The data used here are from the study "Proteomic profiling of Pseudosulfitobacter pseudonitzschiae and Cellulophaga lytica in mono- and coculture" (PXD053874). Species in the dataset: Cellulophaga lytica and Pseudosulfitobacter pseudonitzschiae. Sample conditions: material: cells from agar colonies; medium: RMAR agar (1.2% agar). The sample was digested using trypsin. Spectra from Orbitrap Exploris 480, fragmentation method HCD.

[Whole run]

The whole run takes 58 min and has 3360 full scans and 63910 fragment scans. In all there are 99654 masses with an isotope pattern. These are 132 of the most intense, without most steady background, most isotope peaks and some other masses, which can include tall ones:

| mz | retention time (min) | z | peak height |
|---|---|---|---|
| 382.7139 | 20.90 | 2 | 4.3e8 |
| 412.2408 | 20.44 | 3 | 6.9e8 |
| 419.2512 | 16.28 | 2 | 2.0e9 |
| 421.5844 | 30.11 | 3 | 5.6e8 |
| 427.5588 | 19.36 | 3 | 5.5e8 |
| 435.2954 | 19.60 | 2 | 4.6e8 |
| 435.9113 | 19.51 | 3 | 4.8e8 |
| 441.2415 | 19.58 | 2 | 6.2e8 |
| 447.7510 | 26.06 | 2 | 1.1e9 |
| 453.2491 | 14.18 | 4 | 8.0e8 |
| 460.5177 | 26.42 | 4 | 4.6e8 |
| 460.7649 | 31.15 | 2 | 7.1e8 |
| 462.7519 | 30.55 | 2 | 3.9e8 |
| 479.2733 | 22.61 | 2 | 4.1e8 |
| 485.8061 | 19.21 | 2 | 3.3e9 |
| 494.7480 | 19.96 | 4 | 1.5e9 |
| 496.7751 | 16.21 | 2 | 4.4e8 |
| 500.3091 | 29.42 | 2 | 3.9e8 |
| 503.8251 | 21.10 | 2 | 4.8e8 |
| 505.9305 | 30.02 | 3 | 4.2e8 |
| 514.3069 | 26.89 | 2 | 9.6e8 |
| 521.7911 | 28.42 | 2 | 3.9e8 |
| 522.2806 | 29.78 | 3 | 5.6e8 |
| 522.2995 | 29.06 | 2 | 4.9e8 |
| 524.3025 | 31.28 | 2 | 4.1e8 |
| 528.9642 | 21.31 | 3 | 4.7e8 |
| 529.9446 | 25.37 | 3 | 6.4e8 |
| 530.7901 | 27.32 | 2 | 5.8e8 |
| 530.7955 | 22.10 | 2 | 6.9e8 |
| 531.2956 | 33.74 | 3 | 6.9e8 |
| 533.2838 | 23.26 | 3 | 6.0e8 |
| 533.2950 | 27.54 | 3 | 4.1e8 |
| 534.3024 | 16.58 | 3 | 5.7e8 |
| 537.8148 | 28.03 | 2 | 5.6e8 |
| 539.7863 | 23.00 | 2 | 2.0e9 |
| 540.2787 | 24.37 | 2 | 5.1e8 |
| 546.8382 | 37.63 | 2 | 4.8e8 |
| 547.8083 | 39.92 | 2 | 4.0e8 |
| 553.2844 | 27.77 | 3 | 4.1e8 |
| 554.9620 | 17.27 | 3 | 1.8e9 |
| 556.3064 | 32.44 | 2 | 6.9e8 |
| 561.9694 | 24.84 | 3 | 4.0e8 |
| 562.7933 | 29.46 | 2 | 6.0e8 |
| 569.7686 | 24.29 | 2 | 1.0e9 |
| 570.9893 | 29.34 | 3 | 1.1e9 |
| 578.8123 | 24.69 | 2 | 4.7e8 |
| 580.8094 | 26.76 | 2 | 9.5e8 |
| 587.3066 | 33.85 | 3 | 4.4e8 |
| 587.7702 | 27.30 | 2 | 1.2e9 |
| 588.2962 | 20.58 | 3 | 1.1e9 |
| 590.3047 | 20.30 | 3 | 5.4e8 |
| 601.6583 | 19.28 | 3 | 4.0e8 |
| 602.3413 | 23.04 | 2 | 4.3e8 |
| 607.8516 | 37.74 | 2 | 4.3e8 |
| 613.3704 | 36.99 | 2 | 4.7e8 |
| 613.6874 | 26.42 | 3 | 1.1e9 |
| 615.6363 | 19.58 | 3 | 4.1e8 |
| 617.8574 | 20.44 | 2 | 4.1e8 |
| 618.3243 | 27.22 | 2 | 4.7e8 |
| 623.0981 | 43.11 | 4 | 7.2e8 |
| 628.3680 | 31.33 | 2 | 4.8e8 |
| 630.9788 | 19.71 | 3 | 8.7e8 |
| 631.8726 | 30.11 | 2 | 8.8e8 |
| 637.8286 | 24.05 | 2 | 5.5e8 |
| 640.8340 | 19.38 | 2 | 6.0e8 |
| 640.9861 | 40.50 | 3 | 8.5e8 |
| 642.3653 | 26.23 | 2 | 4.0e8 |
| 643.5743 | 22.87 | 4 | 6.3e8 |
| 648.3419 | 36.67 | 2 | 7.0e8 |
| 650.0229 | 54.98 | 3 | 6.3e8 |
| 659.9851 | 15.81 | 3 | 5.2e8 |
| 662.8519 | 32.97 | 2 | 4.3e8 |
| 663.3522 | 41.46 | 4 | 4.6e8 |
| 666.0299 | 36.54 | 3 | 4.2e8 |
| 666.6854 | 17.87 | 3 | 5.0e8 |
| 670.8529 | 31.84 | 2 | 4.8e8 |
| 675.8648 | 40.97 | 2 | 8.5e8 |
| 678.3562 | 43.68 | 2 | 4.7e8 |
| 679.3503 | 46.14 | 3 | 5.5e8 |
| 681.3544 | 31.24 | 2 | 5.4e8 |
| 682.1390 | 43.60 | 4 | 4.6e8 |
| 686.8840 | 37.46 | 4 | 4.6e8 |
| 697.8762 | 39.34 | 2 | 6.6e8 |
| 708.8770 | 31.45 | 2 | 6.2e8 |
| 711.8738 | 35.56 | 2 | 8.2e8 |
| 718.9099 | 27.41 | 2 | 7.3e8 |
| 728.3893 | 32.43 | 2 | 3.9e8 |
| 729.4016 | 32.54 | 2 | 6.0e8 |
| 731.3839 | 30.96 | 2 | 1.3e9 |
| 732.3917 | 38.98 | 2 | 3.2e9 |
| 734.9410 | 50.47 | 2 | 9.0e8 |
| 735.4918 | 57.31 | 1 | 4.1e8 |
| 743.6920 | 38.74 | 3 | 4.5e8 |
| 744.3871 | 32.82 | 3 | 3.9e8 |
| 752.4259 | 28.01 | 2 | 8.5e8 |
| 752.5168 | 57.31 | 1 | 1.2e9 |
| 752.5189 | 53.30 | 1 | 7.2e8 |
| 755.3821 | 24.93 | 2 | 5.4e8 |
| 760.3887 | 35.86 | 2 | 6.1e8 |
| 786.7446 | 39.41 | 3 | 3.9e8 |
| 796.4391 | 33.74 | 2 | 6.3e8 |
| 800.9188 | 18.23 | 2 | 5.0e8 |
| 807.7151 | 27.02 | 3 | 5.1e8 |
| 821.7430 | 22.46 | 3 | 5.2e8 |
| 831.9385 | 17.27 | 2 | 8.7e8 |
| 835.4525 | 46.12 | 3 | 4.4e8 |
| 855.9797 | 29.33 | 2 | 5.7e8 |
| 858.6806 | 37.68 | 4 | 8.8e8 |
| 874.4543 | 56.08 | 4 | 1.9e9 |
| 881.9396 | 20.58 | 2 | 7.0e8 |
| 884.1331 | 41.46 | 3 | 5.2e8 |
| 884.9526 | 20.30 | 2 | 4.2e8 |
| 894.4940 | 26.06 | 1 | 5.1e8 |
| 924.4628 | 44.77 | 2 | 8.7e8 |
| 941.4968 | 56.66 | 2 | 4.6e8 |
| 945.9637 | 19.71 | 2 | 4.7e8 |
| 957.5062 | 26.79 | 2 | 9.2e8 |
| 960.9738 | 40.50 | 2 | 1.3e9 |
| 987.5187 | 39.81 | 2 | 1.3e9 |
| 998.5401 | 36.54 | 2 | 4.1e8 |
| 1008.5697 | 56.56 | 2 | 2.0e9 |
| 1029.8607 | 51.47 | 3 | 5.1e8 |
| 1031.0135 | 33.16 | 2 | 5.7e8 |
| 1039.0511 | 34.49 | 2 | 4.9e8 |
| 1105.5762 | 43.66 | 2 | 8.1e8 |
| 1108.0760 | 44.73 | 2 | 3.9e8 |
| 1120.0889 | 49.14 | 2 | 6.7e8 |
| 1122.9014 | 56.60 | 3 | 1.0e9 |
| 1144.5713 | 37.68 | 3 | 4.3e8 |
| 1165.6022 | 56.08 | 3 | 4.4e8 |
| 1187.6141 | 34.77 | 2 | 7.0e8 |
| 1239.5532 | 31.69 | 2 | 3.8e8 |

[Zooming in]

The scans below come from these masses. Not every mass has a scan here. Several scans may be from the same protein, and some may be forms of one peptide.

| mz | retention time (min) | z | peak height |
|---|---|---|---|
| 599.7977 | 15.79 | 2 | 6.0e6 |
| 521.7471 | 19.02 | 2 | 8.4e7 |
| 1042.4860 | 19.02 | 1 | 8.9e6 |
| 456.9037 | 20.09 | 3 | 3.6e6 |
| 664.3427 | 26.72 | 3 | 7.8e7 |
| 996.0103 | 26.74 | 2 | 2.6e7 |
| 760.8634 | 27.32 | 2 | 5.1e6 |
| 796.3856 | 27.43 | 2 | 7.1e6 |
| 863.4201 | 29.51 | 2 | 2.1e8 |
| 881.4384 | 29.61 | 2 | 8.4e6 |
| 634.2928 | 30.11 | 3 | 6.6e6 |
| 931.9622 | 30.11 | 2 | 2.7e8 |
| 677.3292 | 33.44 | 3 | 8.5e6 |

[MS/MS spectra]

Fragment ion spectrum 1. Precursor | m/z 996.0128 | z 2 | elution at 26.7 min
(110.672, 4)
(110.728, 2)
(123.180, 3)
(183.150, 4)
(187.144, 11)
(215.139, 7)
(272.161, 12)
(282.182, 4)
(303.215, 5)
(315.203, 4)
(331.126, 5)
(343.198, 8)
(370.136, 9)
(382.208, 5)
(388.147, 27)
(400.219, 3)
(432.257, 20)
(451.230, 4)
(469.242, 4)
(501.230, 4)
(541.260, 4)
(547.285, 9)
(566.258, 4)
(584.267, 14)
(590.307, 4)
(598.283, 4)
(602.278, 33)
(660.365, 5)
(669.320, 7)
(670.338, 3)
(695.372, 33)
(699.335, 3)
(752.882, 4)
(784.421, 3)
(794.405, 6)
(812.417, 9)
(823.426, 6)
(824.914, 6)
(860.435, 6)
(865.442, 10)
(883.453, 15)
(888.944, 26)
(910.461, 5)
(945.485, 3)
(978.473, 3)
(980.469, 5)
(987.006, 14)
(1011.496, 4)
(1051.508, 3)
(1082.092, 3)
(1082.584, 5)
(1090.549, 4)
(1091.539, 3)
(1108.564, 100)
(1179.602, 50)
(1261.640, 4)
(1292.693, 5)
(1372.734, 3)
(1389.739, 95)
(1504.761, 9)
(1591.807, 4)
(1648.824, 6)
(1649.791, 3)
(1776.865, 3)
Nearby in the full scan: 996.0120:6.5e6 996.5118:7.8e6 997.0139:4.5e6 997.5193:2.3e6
Ranking:
1. TLGAGSDPIAPTSYIDERK	confident, 99%
Source protein: TonB-dependent receptor plug (Celly_2491, F0RI27)
What each peak is:
- 303.215: y2 +RK
- 432.257: y3 +E
- 547.285: y4 +D
- 660.365: y5 +I
- 823.426: y6 +Y
- 910.461: y7 +S
- 1108.564: y9 +PT
- 1179.602: y10 +A
- 590.307: y10^2
- 1292.693: y11 +I
- 1389.739: y12 +P
- 695.372: y12^2
- 1504.761: y13 +D
- 752.882: y13^2
- 1591.807: y14 +S
- 1648.824: y15 +G
- 824.914: y15^2
- 860.435: y16^2 +A
- 1776.865: y17 +G
- 888.944: y17^2
- 945.485: y18^2 +L
- 215.139: b2 +TL
- 272.161: b3 +G
- 343.198: b4 +A
- 400.219: b5 +G
- 602.278: b7 +SD
- 699.335: b8 +P
- 812.417: b9 +I
- 883.453: b10 +A
- 1090.549: y9-18
- 1091.539: y9-17
- 382.208: b5-18
- 469.242: b6-18
- 584.267: b7-18
- 794.405: b9-18
- 865.442: b10-18
- 187.144: a2
- 315.203: a4
- 784.421: a9
- 987.006: precursor-18^2
- 282.182: int PIA
- 331.126: int AGSD

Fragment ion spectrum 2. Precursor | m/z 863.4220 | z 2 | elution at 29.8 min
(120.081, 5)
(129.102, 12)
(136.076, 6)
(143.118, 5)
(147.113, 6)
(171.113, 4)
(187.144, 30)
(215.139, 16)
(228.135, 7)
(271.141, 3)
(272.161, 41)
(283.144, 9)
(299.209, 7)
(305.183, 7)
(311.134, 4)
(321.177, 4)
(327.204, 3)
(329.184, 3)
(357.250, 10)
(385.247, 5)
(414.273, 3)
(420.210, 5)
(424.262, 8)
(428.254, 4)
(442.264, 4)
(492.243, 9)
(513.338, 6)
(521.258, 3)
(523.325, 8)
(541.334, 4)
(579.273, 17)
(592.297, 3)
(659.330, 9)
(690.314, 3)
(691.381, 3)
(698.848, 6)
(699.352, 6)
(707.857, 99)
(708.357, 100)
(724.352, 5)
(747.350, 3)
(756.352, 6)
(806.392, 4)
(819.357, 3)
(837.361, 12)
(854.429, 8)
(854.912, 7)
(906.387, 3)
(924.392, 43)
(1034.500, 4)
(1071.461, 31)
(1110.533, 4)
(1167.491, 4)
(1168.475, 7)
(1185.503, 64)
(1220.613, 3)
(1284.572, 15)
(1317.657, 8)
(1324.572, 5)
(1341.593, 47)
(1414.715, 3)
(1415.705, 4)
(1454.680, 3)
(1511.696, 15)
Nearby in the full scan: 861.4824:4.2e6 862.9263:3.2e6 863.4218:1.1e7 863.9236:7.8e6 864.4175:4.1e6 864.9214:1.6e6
Ranking:
1. TLGLGVNFSEESGNSSK	confident, 99%
Source protein: TonB-dependent receptor plug (Celly_2491, F0RI27)
What each peak is:
- 147.113: y1 +K
- 321.177: y3 +SS
- 492.243: y5 +GN
- 579.273: y6 +S
- 837.361: y8 +EE
- 924.392: y9 +S
- 1071.461: y10 +F
- 1185.503: y11 +N
- 1284.572: y12 +V
- 1341.593: y13 +G
- 1454.680: y14 +L
- 1511.696: y15 +G
- 756.352: y15^2
- 215.139: b2 +TL
- 272.161: b3 +G
- 385.247: b4 +L
- 442.264: b5 +G
- 541.334: b6 +V
- 129.102: y1-18
- 906.387: y9-18
- 1167.491: y11-18
- 1168.475: y11-17
- 1324.572: y13-17
- 747.350: y15-18^2
- 523.325: b6-18
- 187.144: a2
- 357.250: a4
- 414.273: a5
- 513.338: a6
- 854.912: precursor-17^2
- 143.118: int LG-28
- 171.113: int LG
- 228.135: int GLG
- 271.141: int GVN
- 327.204: int GLGV
- 120.081: immonium F

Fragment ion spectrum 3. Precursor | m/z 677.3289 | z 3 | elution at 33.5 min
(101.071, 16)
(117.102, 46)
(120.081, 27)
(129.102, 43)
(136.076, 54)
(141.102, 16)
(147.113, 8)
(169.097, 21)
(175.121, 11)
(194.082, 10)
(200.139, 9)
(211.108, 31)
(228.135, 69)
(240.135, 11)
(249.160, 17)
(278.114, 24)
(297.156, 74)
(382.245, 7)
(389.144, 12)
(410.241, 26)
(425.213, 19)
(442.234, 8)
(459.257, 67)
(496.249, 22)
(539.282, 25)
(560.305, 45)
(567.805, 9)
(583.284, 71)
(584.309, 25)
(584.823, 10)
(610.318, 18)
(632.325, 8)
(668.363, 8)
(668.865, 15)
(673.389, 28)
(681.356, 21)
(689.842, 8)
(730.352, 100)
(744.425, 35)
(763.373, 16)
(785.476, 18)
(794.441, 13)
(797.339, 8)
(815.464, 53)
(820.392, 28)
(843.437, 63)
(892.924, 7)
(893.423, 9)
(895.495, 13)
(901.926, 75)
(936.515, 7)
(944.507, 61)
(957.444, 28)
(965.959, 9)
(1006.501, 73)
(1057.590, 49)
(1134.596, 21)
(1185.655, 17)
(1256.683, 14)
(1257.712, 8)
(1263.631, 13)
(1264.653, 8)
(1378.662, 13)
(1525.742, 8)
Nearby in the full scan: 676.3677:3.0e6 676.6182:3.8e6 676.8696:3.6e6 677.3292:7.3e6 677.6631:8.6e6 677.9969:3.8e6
Ranking:
1. VQYNFDEKYLFSASYR	confident, 99%
Source protein: TonB-dependent receptor plug (Celly_2491, F0RI27)
What each peak is:
- 175.121: y1 +R
- 425.213: y3 +SY
- 496.249: y4 +A
- 583.284: y5 +S
- 730.352: y6 +F
- 843.437: y7 +L
- 1006.501: y8 +Y
- 1134.596: y9 +K
- 567.805: y9^2
- 1263.631: y10 +E
- 632.325: y10^2
- 1378.662: y11 +D
- 689.842: y11^2
- 1525.742: y12 +F
- 763.373: y12^2
- 820.392: y13^2 +N
- 901.926: y14^2 +Y
- 965.959: y15^2 +Q
- 228.135: b2 +VQ
- 892.924: y14-18^2
- 893.423: y14-17^2
- 957.444: y15-17^2
- 211.108: b2-17
- 200.139: a2
- 278.114: int YN
- 101.071: immonium Q
- 120.081: immonium F
- 136.076: immonium Y

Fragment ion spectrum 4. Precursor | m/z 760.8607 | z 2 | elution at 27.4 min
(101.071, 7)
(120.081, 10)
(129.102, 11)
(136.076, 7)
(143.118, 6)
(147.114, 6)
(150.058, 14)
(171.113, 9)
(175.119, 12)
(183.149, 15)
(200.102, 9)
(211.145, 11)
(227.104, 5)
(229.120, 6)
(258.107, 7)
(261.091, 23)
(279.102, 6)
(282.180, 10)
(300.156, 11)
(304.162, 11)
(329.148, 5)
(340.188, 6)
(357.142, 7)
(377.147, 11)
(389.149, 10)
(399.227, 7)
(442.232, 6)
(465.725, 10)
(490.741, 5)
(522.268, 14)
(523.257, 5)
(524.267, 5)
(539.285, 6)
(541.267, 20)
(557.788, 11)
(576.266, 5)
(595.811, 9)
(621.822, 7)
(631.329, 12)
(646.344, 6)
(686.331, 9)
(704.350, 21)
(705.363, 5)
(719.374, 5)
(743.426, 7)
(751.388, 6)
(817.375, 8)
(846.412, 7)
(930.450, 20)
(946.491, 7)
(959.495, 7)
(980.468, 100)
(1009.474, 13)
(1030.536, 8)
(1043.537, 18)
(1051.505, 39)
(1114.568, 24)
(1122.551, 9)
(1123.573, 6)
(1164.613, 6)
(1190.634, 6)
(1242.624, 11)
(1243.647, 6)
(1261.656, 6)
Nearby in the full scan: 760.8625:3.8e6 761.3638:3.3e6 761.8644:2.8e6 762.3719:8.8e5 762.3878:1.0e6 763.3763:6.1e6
Ranking:
1. GSDPIAPTSYIDER	likely, 65%
Source protein: TonB-dependent receptor plug (Celly_2491, F0RI27), if the peptide is right
What each peak is:
- 175.119: y1 +R
- 304.162: y2 +E
- 980.468: y8
- 490.741: y8^2
- 1051.505: y9 +A
- 1164.613: y10 +I
- 1261.656: y11 +P
- 631.329: y11^2
- 357.142: b4
- 541.267: b6 +IA
- 1243.647: y11-18
- 523.257: b6-18
- 329.148: a4
- 136.076: immonium Y

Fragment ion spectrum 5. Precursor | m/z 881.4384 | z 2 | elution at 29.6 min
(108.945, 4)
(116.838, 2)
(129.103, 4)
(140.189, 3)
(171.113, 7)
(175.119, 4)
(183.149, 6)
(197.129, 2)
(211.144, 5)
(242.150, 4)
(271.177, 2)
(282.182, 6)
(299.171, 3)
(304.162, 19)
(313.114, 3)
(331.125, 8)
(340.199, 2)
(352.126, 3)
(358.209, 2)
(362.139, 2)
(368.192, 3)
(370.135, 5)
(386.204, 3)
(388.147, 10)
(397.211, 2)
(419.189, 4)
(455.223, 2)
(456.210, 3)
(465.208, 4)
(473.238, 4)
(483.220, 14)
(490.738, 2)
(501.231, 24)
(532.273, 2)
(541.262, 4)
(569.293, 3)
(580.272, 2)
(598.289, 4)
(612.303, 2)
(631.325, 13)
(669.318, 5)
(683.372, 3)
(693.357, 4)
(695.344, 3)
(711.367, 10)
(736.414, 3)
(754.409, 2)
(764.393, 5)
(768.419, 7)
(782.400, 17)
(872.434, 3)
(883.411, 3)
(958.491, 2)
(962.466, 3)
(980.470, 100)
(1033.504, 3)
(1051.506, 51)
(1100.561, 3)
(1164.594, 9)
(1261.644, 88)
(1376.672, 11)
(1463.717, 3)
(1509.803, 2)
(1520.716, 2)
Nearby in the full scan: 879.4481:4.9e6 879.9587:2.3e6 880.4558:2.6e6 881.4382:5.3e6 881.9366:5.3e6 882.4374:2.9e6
Ranking:
1. LGAGSDPIAPTSYIDER	confident, 99%
Source protein: TonB-dependent receptor plug (Celly_2491, F0RI27)
What each peak is:
- 175.119: y1 +R
- 304.162: y2 +E
- 419.189: y3 +D
- 532.273: y4 +I
- 883.411: y7 +TSY
- 980.470: y8 +P
- 490.738: y8^2
- 1051.506: y9 +A
- 1164.594: y10 +I
- 1261.644: y11 +P
- 631.325: y11^2
- 1376.672: y12 +D
- 1520.716: y14 +GS
- 171.113: b2 +LG
- 242.150: b3 +A
- 299.171: b4 +G
- 386.204: b5 +S
- 501.231: b6 +D
- 598.289: b7 +P
- 711.367: b8 +I
- 782.400: b9 +A
- 962.466: y8-18
- 1033.504: y9-18
- 368.192: b5-18
- 483.220: b6-18
- 580.272: b7-18
- 693.357: b8-18
- 764.393: b9-18
- 271.177: a4
- 358.209: a5
- 473.238: a6
- 683.372: a8
- 754.409: a9
- 872.434: precursor-18^2
- 183.149: int PI-28
- 211.144: int PI
- 282.182: int PIA
- 331.125: int AGSD
- 397.211: int DPIA

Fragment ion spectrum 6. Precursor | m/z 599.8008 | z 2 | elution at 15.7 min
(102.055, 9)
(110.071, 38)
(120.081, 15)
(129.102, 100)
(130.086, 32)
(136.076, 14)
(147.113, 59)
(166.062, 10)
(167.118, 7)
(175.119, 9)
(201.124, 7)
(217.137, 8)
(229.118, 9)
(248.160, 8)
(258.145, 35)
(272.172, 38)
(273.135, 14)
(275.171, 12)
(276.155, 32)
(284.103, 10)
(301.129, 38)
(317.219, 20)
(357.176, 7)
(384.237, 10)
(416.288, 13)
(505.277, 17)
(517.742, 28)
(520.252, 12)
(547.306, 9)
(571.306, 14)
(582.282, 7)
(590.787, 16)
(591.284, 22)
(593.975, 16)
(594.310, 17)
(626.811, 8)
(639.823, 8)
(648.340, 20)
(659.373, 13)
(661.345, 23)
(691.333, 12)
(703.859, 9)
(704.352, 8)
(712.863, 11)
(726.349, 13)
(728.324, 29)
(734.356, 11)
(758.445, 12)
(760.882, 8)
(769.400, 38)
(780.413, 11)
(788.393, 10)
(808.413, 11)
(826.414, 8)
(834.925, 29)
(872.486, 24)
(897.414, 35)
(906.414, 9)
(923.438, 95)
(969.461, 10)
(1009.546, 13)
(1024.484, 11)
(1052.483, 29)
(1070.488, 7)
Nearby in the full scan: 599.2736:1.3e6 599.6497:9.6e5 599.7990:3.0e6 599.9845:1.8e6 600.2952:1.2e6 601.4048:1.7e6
Ranking:
1. RVQYNFDEK	confident, 99%
Source protein: TonB-dependent receptor plug (Celly_2491, F0RI27)
What each peak is:
- 147.113: y1 +K
- 276.155: y2 +E
- 384.237: b3 +RVQ
- 547.306: b4 +Y
- 661.345: b5 +N
- 808.413: b6 +F
- 923.438: b7 +D
- 1052.483: b8 +E
- 129.102: y1-18
- 130.086: y1-17
- 258.145: y2-18
- 1024.484: y8-18
- 906.414: b7-17
- 517.742: b8-18^2
- 780.413: a6
- 590.787: precursor-18^2
- 591.284: precursor-17^2
- 102.055: immonium E
- 120.081: immonium F
- 136.076: immonium Y

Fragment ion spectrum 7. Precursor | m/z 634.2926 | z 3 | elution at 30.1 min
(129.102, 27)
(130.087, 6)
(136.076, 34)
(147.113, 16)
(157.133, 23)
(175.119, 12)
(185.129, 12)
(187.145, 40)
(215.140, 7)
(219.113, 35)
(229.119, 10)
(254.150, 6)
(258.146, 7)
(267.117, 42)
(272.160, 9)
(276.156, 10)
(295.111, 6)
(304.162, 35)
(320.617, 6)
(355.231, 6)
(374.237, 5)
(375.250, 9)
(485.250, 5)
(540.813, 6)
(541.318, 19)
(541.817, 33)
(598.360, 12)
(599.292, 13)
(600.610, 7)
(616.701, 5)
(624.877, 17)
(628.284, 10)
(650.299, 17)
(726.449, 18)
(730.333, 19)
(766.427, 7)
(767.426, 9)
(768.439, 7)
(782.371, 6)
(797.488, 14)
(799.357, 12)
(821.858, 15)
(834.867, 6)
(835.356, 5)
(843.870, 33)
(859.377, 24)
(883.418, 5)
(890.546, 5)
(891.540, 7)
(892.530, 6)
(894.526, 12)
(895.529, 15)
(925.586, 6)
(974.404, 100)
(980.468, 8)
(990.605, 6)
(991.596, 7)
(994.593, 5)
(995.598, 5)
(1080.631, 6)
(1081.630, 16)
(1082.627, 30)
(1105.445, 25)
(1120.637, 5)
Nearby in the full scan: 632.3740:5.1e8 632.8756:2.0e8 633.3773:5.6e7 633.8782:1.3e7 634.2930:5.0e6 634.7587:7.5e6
Ranking:
1. TLGAGSDPIAPTSYIDER + a calcium ion in place of two protons (+37.947 Da) (site open)	possible, 40%
Source protein: TonB-dependent receptor plug (Celly_2491, F0RI27), if the peptide is right
What each peak is:
- 175.119: y1 +R
- 304.162: y2 +E
- 782.371: y6
- 883.418: y7 +T
- 980.468: y8 +P
- 843.870: y16^2
- 600.610: y17^3 +L
- 215.140: b2 +TL
- 272.160: b3 +G
- 834.867: y16-18^2
- 835.356: y16-17^2
- 254.150: b3-18
- 187.145: a2
- 628.284: precursor-18^3
- 136.076: immonium Y

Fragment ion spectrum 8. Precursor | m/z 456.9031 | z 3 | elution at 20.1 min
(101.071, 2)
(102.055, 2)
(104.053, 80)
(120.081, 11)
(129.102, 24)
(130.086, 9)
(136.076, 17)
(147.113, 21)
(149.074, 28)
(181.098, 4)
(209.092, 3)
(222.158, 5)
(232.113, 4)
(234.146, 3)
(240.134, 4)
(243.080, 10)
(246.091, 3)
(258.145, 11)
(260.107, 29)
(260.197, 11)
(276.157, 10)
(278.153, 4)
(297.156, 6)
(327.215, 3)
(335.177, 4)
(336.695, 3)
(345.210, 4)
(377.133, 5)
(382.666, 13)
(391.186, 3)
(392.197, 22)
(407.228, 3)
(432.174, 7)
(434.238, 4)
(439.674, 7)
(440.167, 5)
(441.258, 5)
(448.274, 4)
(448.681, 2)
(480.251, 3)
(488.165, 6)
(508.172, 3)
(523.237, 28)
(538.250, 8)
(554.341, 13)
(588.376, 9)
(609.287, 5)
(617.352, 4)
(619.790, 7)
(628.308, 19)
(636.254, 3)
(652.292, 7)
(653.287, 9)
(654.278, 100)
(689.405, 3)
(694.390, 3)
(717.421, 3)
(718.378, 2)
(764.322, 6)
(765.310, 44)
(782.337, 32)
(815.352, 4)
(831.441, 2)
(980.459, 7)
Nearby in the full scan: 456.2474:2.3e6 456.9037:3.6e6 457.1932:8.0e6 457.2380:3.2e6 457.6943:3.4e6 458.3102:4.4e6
Compared with scan 6, this peptide measures about 170.10 Da heavier. The peaks in common include that scan's y1 and y2. Shifted by that mass: that scan's b3 to 554.341 (b5 here), b5 to 831.441 (b7 here).
Ranking:
1. LGRVQYNFDEK	confident, 99%
Source protein: TonB-dependent receptor plug (Celly_2491, F0RI27)
What each peak is:
- 147.113: y1 +K
- 276.157: y2 +E
- 391.186: y3 +D
- 538.250: y4 +F
- 652.292: y5 +N
- 815.352: y6 +Y
- 628.308: y10^2
- 327.215: b3 +LGR
- 554.341: b5 +VQ
- 831.441: b7 +YN
- 129.102: y1-18
- 130.086: y1-17
- 258.145: y2-18
- 619.790: y10-17^2
- 407.228: b7-18^2
- 441.258: int GRVQ
- 101.071: immonium Q
- 102.055: immonium E
- 120.081: immonium F
- 136.076: immonium Y

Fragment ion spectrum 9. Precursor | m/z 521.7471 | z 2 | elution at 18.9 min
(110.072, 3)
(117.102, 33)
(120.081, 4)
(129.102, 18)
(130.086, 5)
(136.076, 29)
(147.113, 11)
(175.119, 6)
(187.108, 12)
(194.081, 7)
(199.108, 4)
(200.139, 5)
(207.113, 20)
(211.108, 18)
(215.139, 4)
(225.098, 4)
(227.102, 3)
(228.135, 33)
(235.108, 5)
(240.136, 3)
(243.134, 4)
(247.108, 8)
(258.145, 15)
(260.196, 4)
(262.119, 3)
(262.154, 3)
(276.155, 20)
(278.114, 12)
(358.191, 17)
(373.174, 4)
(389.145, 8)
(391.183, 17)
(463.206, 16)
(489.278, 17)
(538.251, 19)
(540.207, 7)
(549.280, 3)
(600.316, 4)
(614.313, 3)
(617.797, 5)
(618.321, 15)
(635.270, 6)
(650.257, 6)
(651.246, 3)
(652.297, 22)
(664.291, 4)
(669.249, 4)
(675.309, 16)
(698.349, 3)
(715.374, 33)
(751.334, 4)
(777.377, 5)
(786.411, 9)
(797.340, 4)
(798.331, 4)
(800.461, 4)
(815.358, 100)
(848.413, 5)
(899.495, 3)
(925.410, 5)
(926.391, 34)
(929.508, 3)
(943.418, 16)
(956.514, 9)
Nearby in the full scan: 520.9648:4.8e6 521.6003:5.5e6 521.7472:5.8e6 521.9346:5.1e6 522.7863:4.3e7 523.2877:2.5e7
Against scan 6, this peptide measures about 156.11 Da lighter. Shared peaks include scan 6's y1 and y2. Shifted by that mass: scan 6's b3 to 228.135 (b2 here).
Ranking:
1. VQYNFDEK	confident, 99%
Source protein: TonB-dependent receptor plug (Celly_2491, F0RI27)
What each peak is:
- 147.113: y1 +K
- 276.155: y2 +E
- 391.183: y3 +D
- 538.251: y4 +F
- 815.358: y6 +YN
- 943.418: y7 +Q
- 228.135: b2 +VQ
- 129.102: y1-18
- 130.086: y1-17
- 258.145: y2-18
- 373.174: y3-18
- 797.340: y6-18
- 798.331: y6-17
- 925.410: y7-18
- 926.391: y7-17
- 463.206: y7-18^2
- 211.108: b2-17
- 200.139: a2
- 262.119: int NF
- 278.114: int YN
- 540.207: int YNFD
- 120.081: immonium F
- 136.076: immonium Y
Probably mixed in: AYEDKGLAPENLSR, charge 3, m/z 521.60; its peaks: y1 175.119, b2 235.108, y4 489.278, y5 618.321, b6 664.291, y6 715.374, b7 777.377, y7 786.411, b8 848.413, y8 899.495, y9 956.514

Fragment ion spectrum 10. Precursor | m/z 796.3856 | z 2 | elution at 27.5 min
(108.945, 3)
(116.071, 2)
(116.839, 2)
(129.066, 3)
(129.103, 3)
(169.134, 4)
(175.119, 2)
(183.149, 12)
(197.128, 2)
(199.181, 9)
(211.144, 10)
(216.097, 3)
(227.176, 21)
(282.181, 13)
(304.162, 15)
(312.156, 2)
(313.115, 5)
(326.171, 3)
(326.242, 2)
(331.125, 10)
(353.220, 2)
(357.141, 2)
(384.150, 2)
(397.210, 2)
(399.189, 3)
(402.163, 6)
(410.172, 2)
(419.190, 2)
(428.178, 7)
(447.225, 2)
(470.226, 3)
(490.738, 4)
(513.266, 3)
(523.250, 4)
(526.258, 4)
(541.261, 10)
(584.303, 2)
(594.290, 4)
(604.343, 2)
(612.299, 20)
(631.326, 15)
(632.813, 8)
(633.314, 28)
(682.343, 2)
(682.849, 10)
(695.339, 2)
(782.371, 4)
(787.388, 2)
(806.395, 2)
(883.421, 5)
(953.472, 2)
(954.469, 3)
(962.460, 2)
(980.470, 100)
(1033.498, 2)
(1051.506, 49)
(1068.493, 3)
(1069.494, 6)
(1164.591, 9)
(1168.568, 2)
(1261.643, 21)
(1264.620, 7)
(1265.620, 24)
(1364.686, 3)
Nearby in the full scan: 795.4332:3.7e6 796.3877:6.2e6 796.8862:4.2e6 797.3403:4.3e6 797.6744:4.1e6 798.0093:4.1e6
Against scan 5, the neutral mass is about 170.11 Da lighter. Recurring here: that scan's y3, y7, y8, y8^2, y9, y10, y11 and y11^2. Moved by the same mass: that scan's b4 to 129.066 (b2 here), b5 to 216.097 (b3 here), b6 to 331.125 (b4 here), b7 to 428.178 (b5 here), b8 to 541.261 (b6 here).
Ranking:
1. AGSDPIAPTSYIDER	confident, 99%
Source protein: TonB-dependent receptor plug (Celly_2491, F0RI27)
What each peak is:
- 175.119: y1 +R
- 304.162: y2 +E
- 419.190: y3 +D
- 695.339: y5 +YI
- 782.371: y6 +S
- 883.421: y7 +T
- 980.470: y8 +P
- 490.738: y8^2
- 1051.506: y9 +A
- 526.258: y9^2
- 1164.591: y10 +I
- 1261.643: y11 +P
- 631.326: y11^2
- 129.066: b2 +AG
- 216.097: b3 +S
- 331.125: b4 +D
- 428.178: b5 +P
- 541.261: b6 +I
- 612.299: b7 +A
- 402.163: y3-17
- 962.460: y8-18
- 1033.498: y9-18
- 313.115: b4-18
- 410.172: b5-18
- 523.250: b6-18
- 594.290: b7-18
- 513.266: a6
- 584.303: a7
- 183.149: int PI-28
- 211.144: int PI
- 282.181: int PIA
- 326.171: int DPI
- 357.141: int GSDP
- 397.210: int DPIA

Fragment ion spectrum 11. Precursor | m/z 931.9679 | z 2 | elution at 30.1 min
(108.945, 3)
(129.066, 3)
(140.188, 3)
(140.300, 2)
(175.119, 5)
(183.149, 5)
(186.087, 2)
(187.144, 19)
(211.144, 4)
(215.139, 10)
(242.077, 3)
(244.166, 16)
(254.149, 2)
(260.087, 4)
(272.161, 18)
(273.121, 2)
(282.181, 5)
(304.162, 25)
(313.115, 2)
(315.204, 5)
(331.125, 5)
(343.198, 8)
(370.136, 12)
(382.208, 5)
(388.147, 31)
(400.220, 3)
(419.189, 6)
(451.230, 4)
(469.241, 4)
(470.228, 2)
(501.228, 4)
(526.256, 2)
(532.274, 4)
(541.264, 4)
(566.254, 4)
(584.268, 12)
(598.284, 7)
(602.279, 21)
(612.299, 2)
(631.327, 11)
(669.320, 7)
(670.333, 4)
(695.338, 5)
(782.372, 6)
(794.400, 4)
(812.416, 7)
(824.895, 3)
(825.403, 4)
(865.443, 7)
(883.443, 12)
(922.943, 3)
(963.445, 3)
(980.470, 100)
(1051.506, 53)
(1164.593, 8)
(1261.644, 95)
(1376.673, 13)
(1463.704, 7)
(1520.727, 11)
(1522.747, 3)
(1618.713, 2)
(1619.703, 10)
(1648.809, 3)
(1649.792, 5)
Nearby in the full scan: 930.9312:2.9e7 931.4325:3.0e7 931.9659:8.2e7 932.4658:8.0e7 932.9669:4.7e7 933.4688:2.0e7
Relative to scan 5, this peptide measures about 101.06 Da heavier. Recurring here: that scan's y4, y8, y9, y10, y11, y11^2, y12 and y14. Shifted by that mass: scan 5's b4 to 400.220 (b5 here), b6 to 602.279 (b7 here), b8 to 812.416 (b9 here).
Ranking:
1. TLGAGSDPIAPTSYIDER	probable, 90%
Source protein: TonB-dependent receptor plug (Celly_2491, F0RI27)
What each peak is:
- 175.119: y1 +R
- 304.162: y2 +E
- 419.189: y3 +D
- 532.274: y4 +I
- 695.338: y5 +Y
- 782.372: y6 +S
- 980.470: y8 +PT
- 1051.506: y9 +A
- 526.256: y9^2
- 1164.593: y10 +I
- 1261.644: y11 +P
- 631.327: y11^2
- 1376.673: y12 +D
- 1463.704: y13 +S
- 1520.727: y14 +G
- 824.895: y16^2 +GA
- 215.139: b2 +TL
- 272.161: b3 +G
- 343.198: b4 +A
- 400.220: b5 +G
- 602.279: b7 +SD
- 812.416: b9 +PI
- 963.445: y8-17
- 254.149: b3-18
- 382.208: b5-18
- 469.241: b6-18
- 584.268: b7-18
- 794.400: b9-18
- 865.443: b10-18
- 187.144: a2
- 244.166: a3
- 315.204: a4
- 129.066: int GA
- 183.149: int PI-28
- 186.087: int GAG
- 211.144: int PI
- 242.077: int GSD-18
- 260.087: int GSD
- 273.121: int GAGS
- 282.181: int PIA
- 331.125: int AGSD
- 825.403: y16^2 isotope

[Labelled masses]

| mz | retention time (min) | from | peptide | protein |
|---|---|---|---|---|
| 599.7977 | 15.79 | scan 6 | RVQYNFDEK | TonB-dependent receptor plug (F0RI27) |
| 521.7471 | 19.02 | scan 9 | VQYNFDEK | TonB-dependent receptor plug (F0RI27) |
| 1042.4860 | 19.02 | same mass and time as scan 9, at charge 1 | VQYNFDEK | TonB-dependent receptor plug (F0RI27) |
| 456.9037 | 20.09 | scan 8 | LGRVQYNFDEK | TonB-dependent receptor plug (F0RI27) |
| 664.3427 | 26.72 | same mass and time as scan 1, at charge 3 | TLGAGSDPIAPTSYIDERK | TonB-dependent receptor plug (F0RI27) |
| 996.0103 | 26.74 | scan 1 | TLGAGSDPIAPTSYIDERK | TonB-dependent receptor plug (F0RI27) |
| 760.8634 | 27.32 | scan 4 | GSDPIAPTSYIDER (uncertain) | TonB-dependent receptor plug (F0RI27), if the peptide is right |
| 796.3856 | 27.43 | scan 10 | AGSDPIAPTSYIDER | TonB-dependent receptor plug (F0RI27) |
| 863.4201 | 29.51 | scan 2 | TLGLGVNFSEESGNSSK | TonB-dependent receptor plug (F0RI27) |
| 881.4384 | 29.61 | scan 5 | LGAGSDPIAPTSYIDER | TonB-dependent receptor plug (F0RI27) |
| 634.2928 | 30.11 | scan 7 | TLGAGSDPIAPTSYIDER and a calcium ion in place of two protons (+37.947 Da), position not fixed by the fragments (only a guess) | TonB-dependent receptor plug (F0RI27), if the peptide is right |
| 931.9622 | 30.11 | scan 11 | TLGAGSDPIAPTSYIDER | TonB-dependent receptor plug (F0RI27) |
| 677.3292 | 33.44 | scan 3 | VQYNFDEKYLFSASYR | TonB-dependent receptor plug (F0RI27) |

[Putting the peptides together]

- Scans 1, 2, 3, 5, 6, 8, 9, 10 and 11: 9 peptides of TonB-dependent receptor plug (Celly_2491, F0RI27). These scans cover residues 528-563 and 568-586 of its 1027 residues. Scans 4 and 7 may belong here too.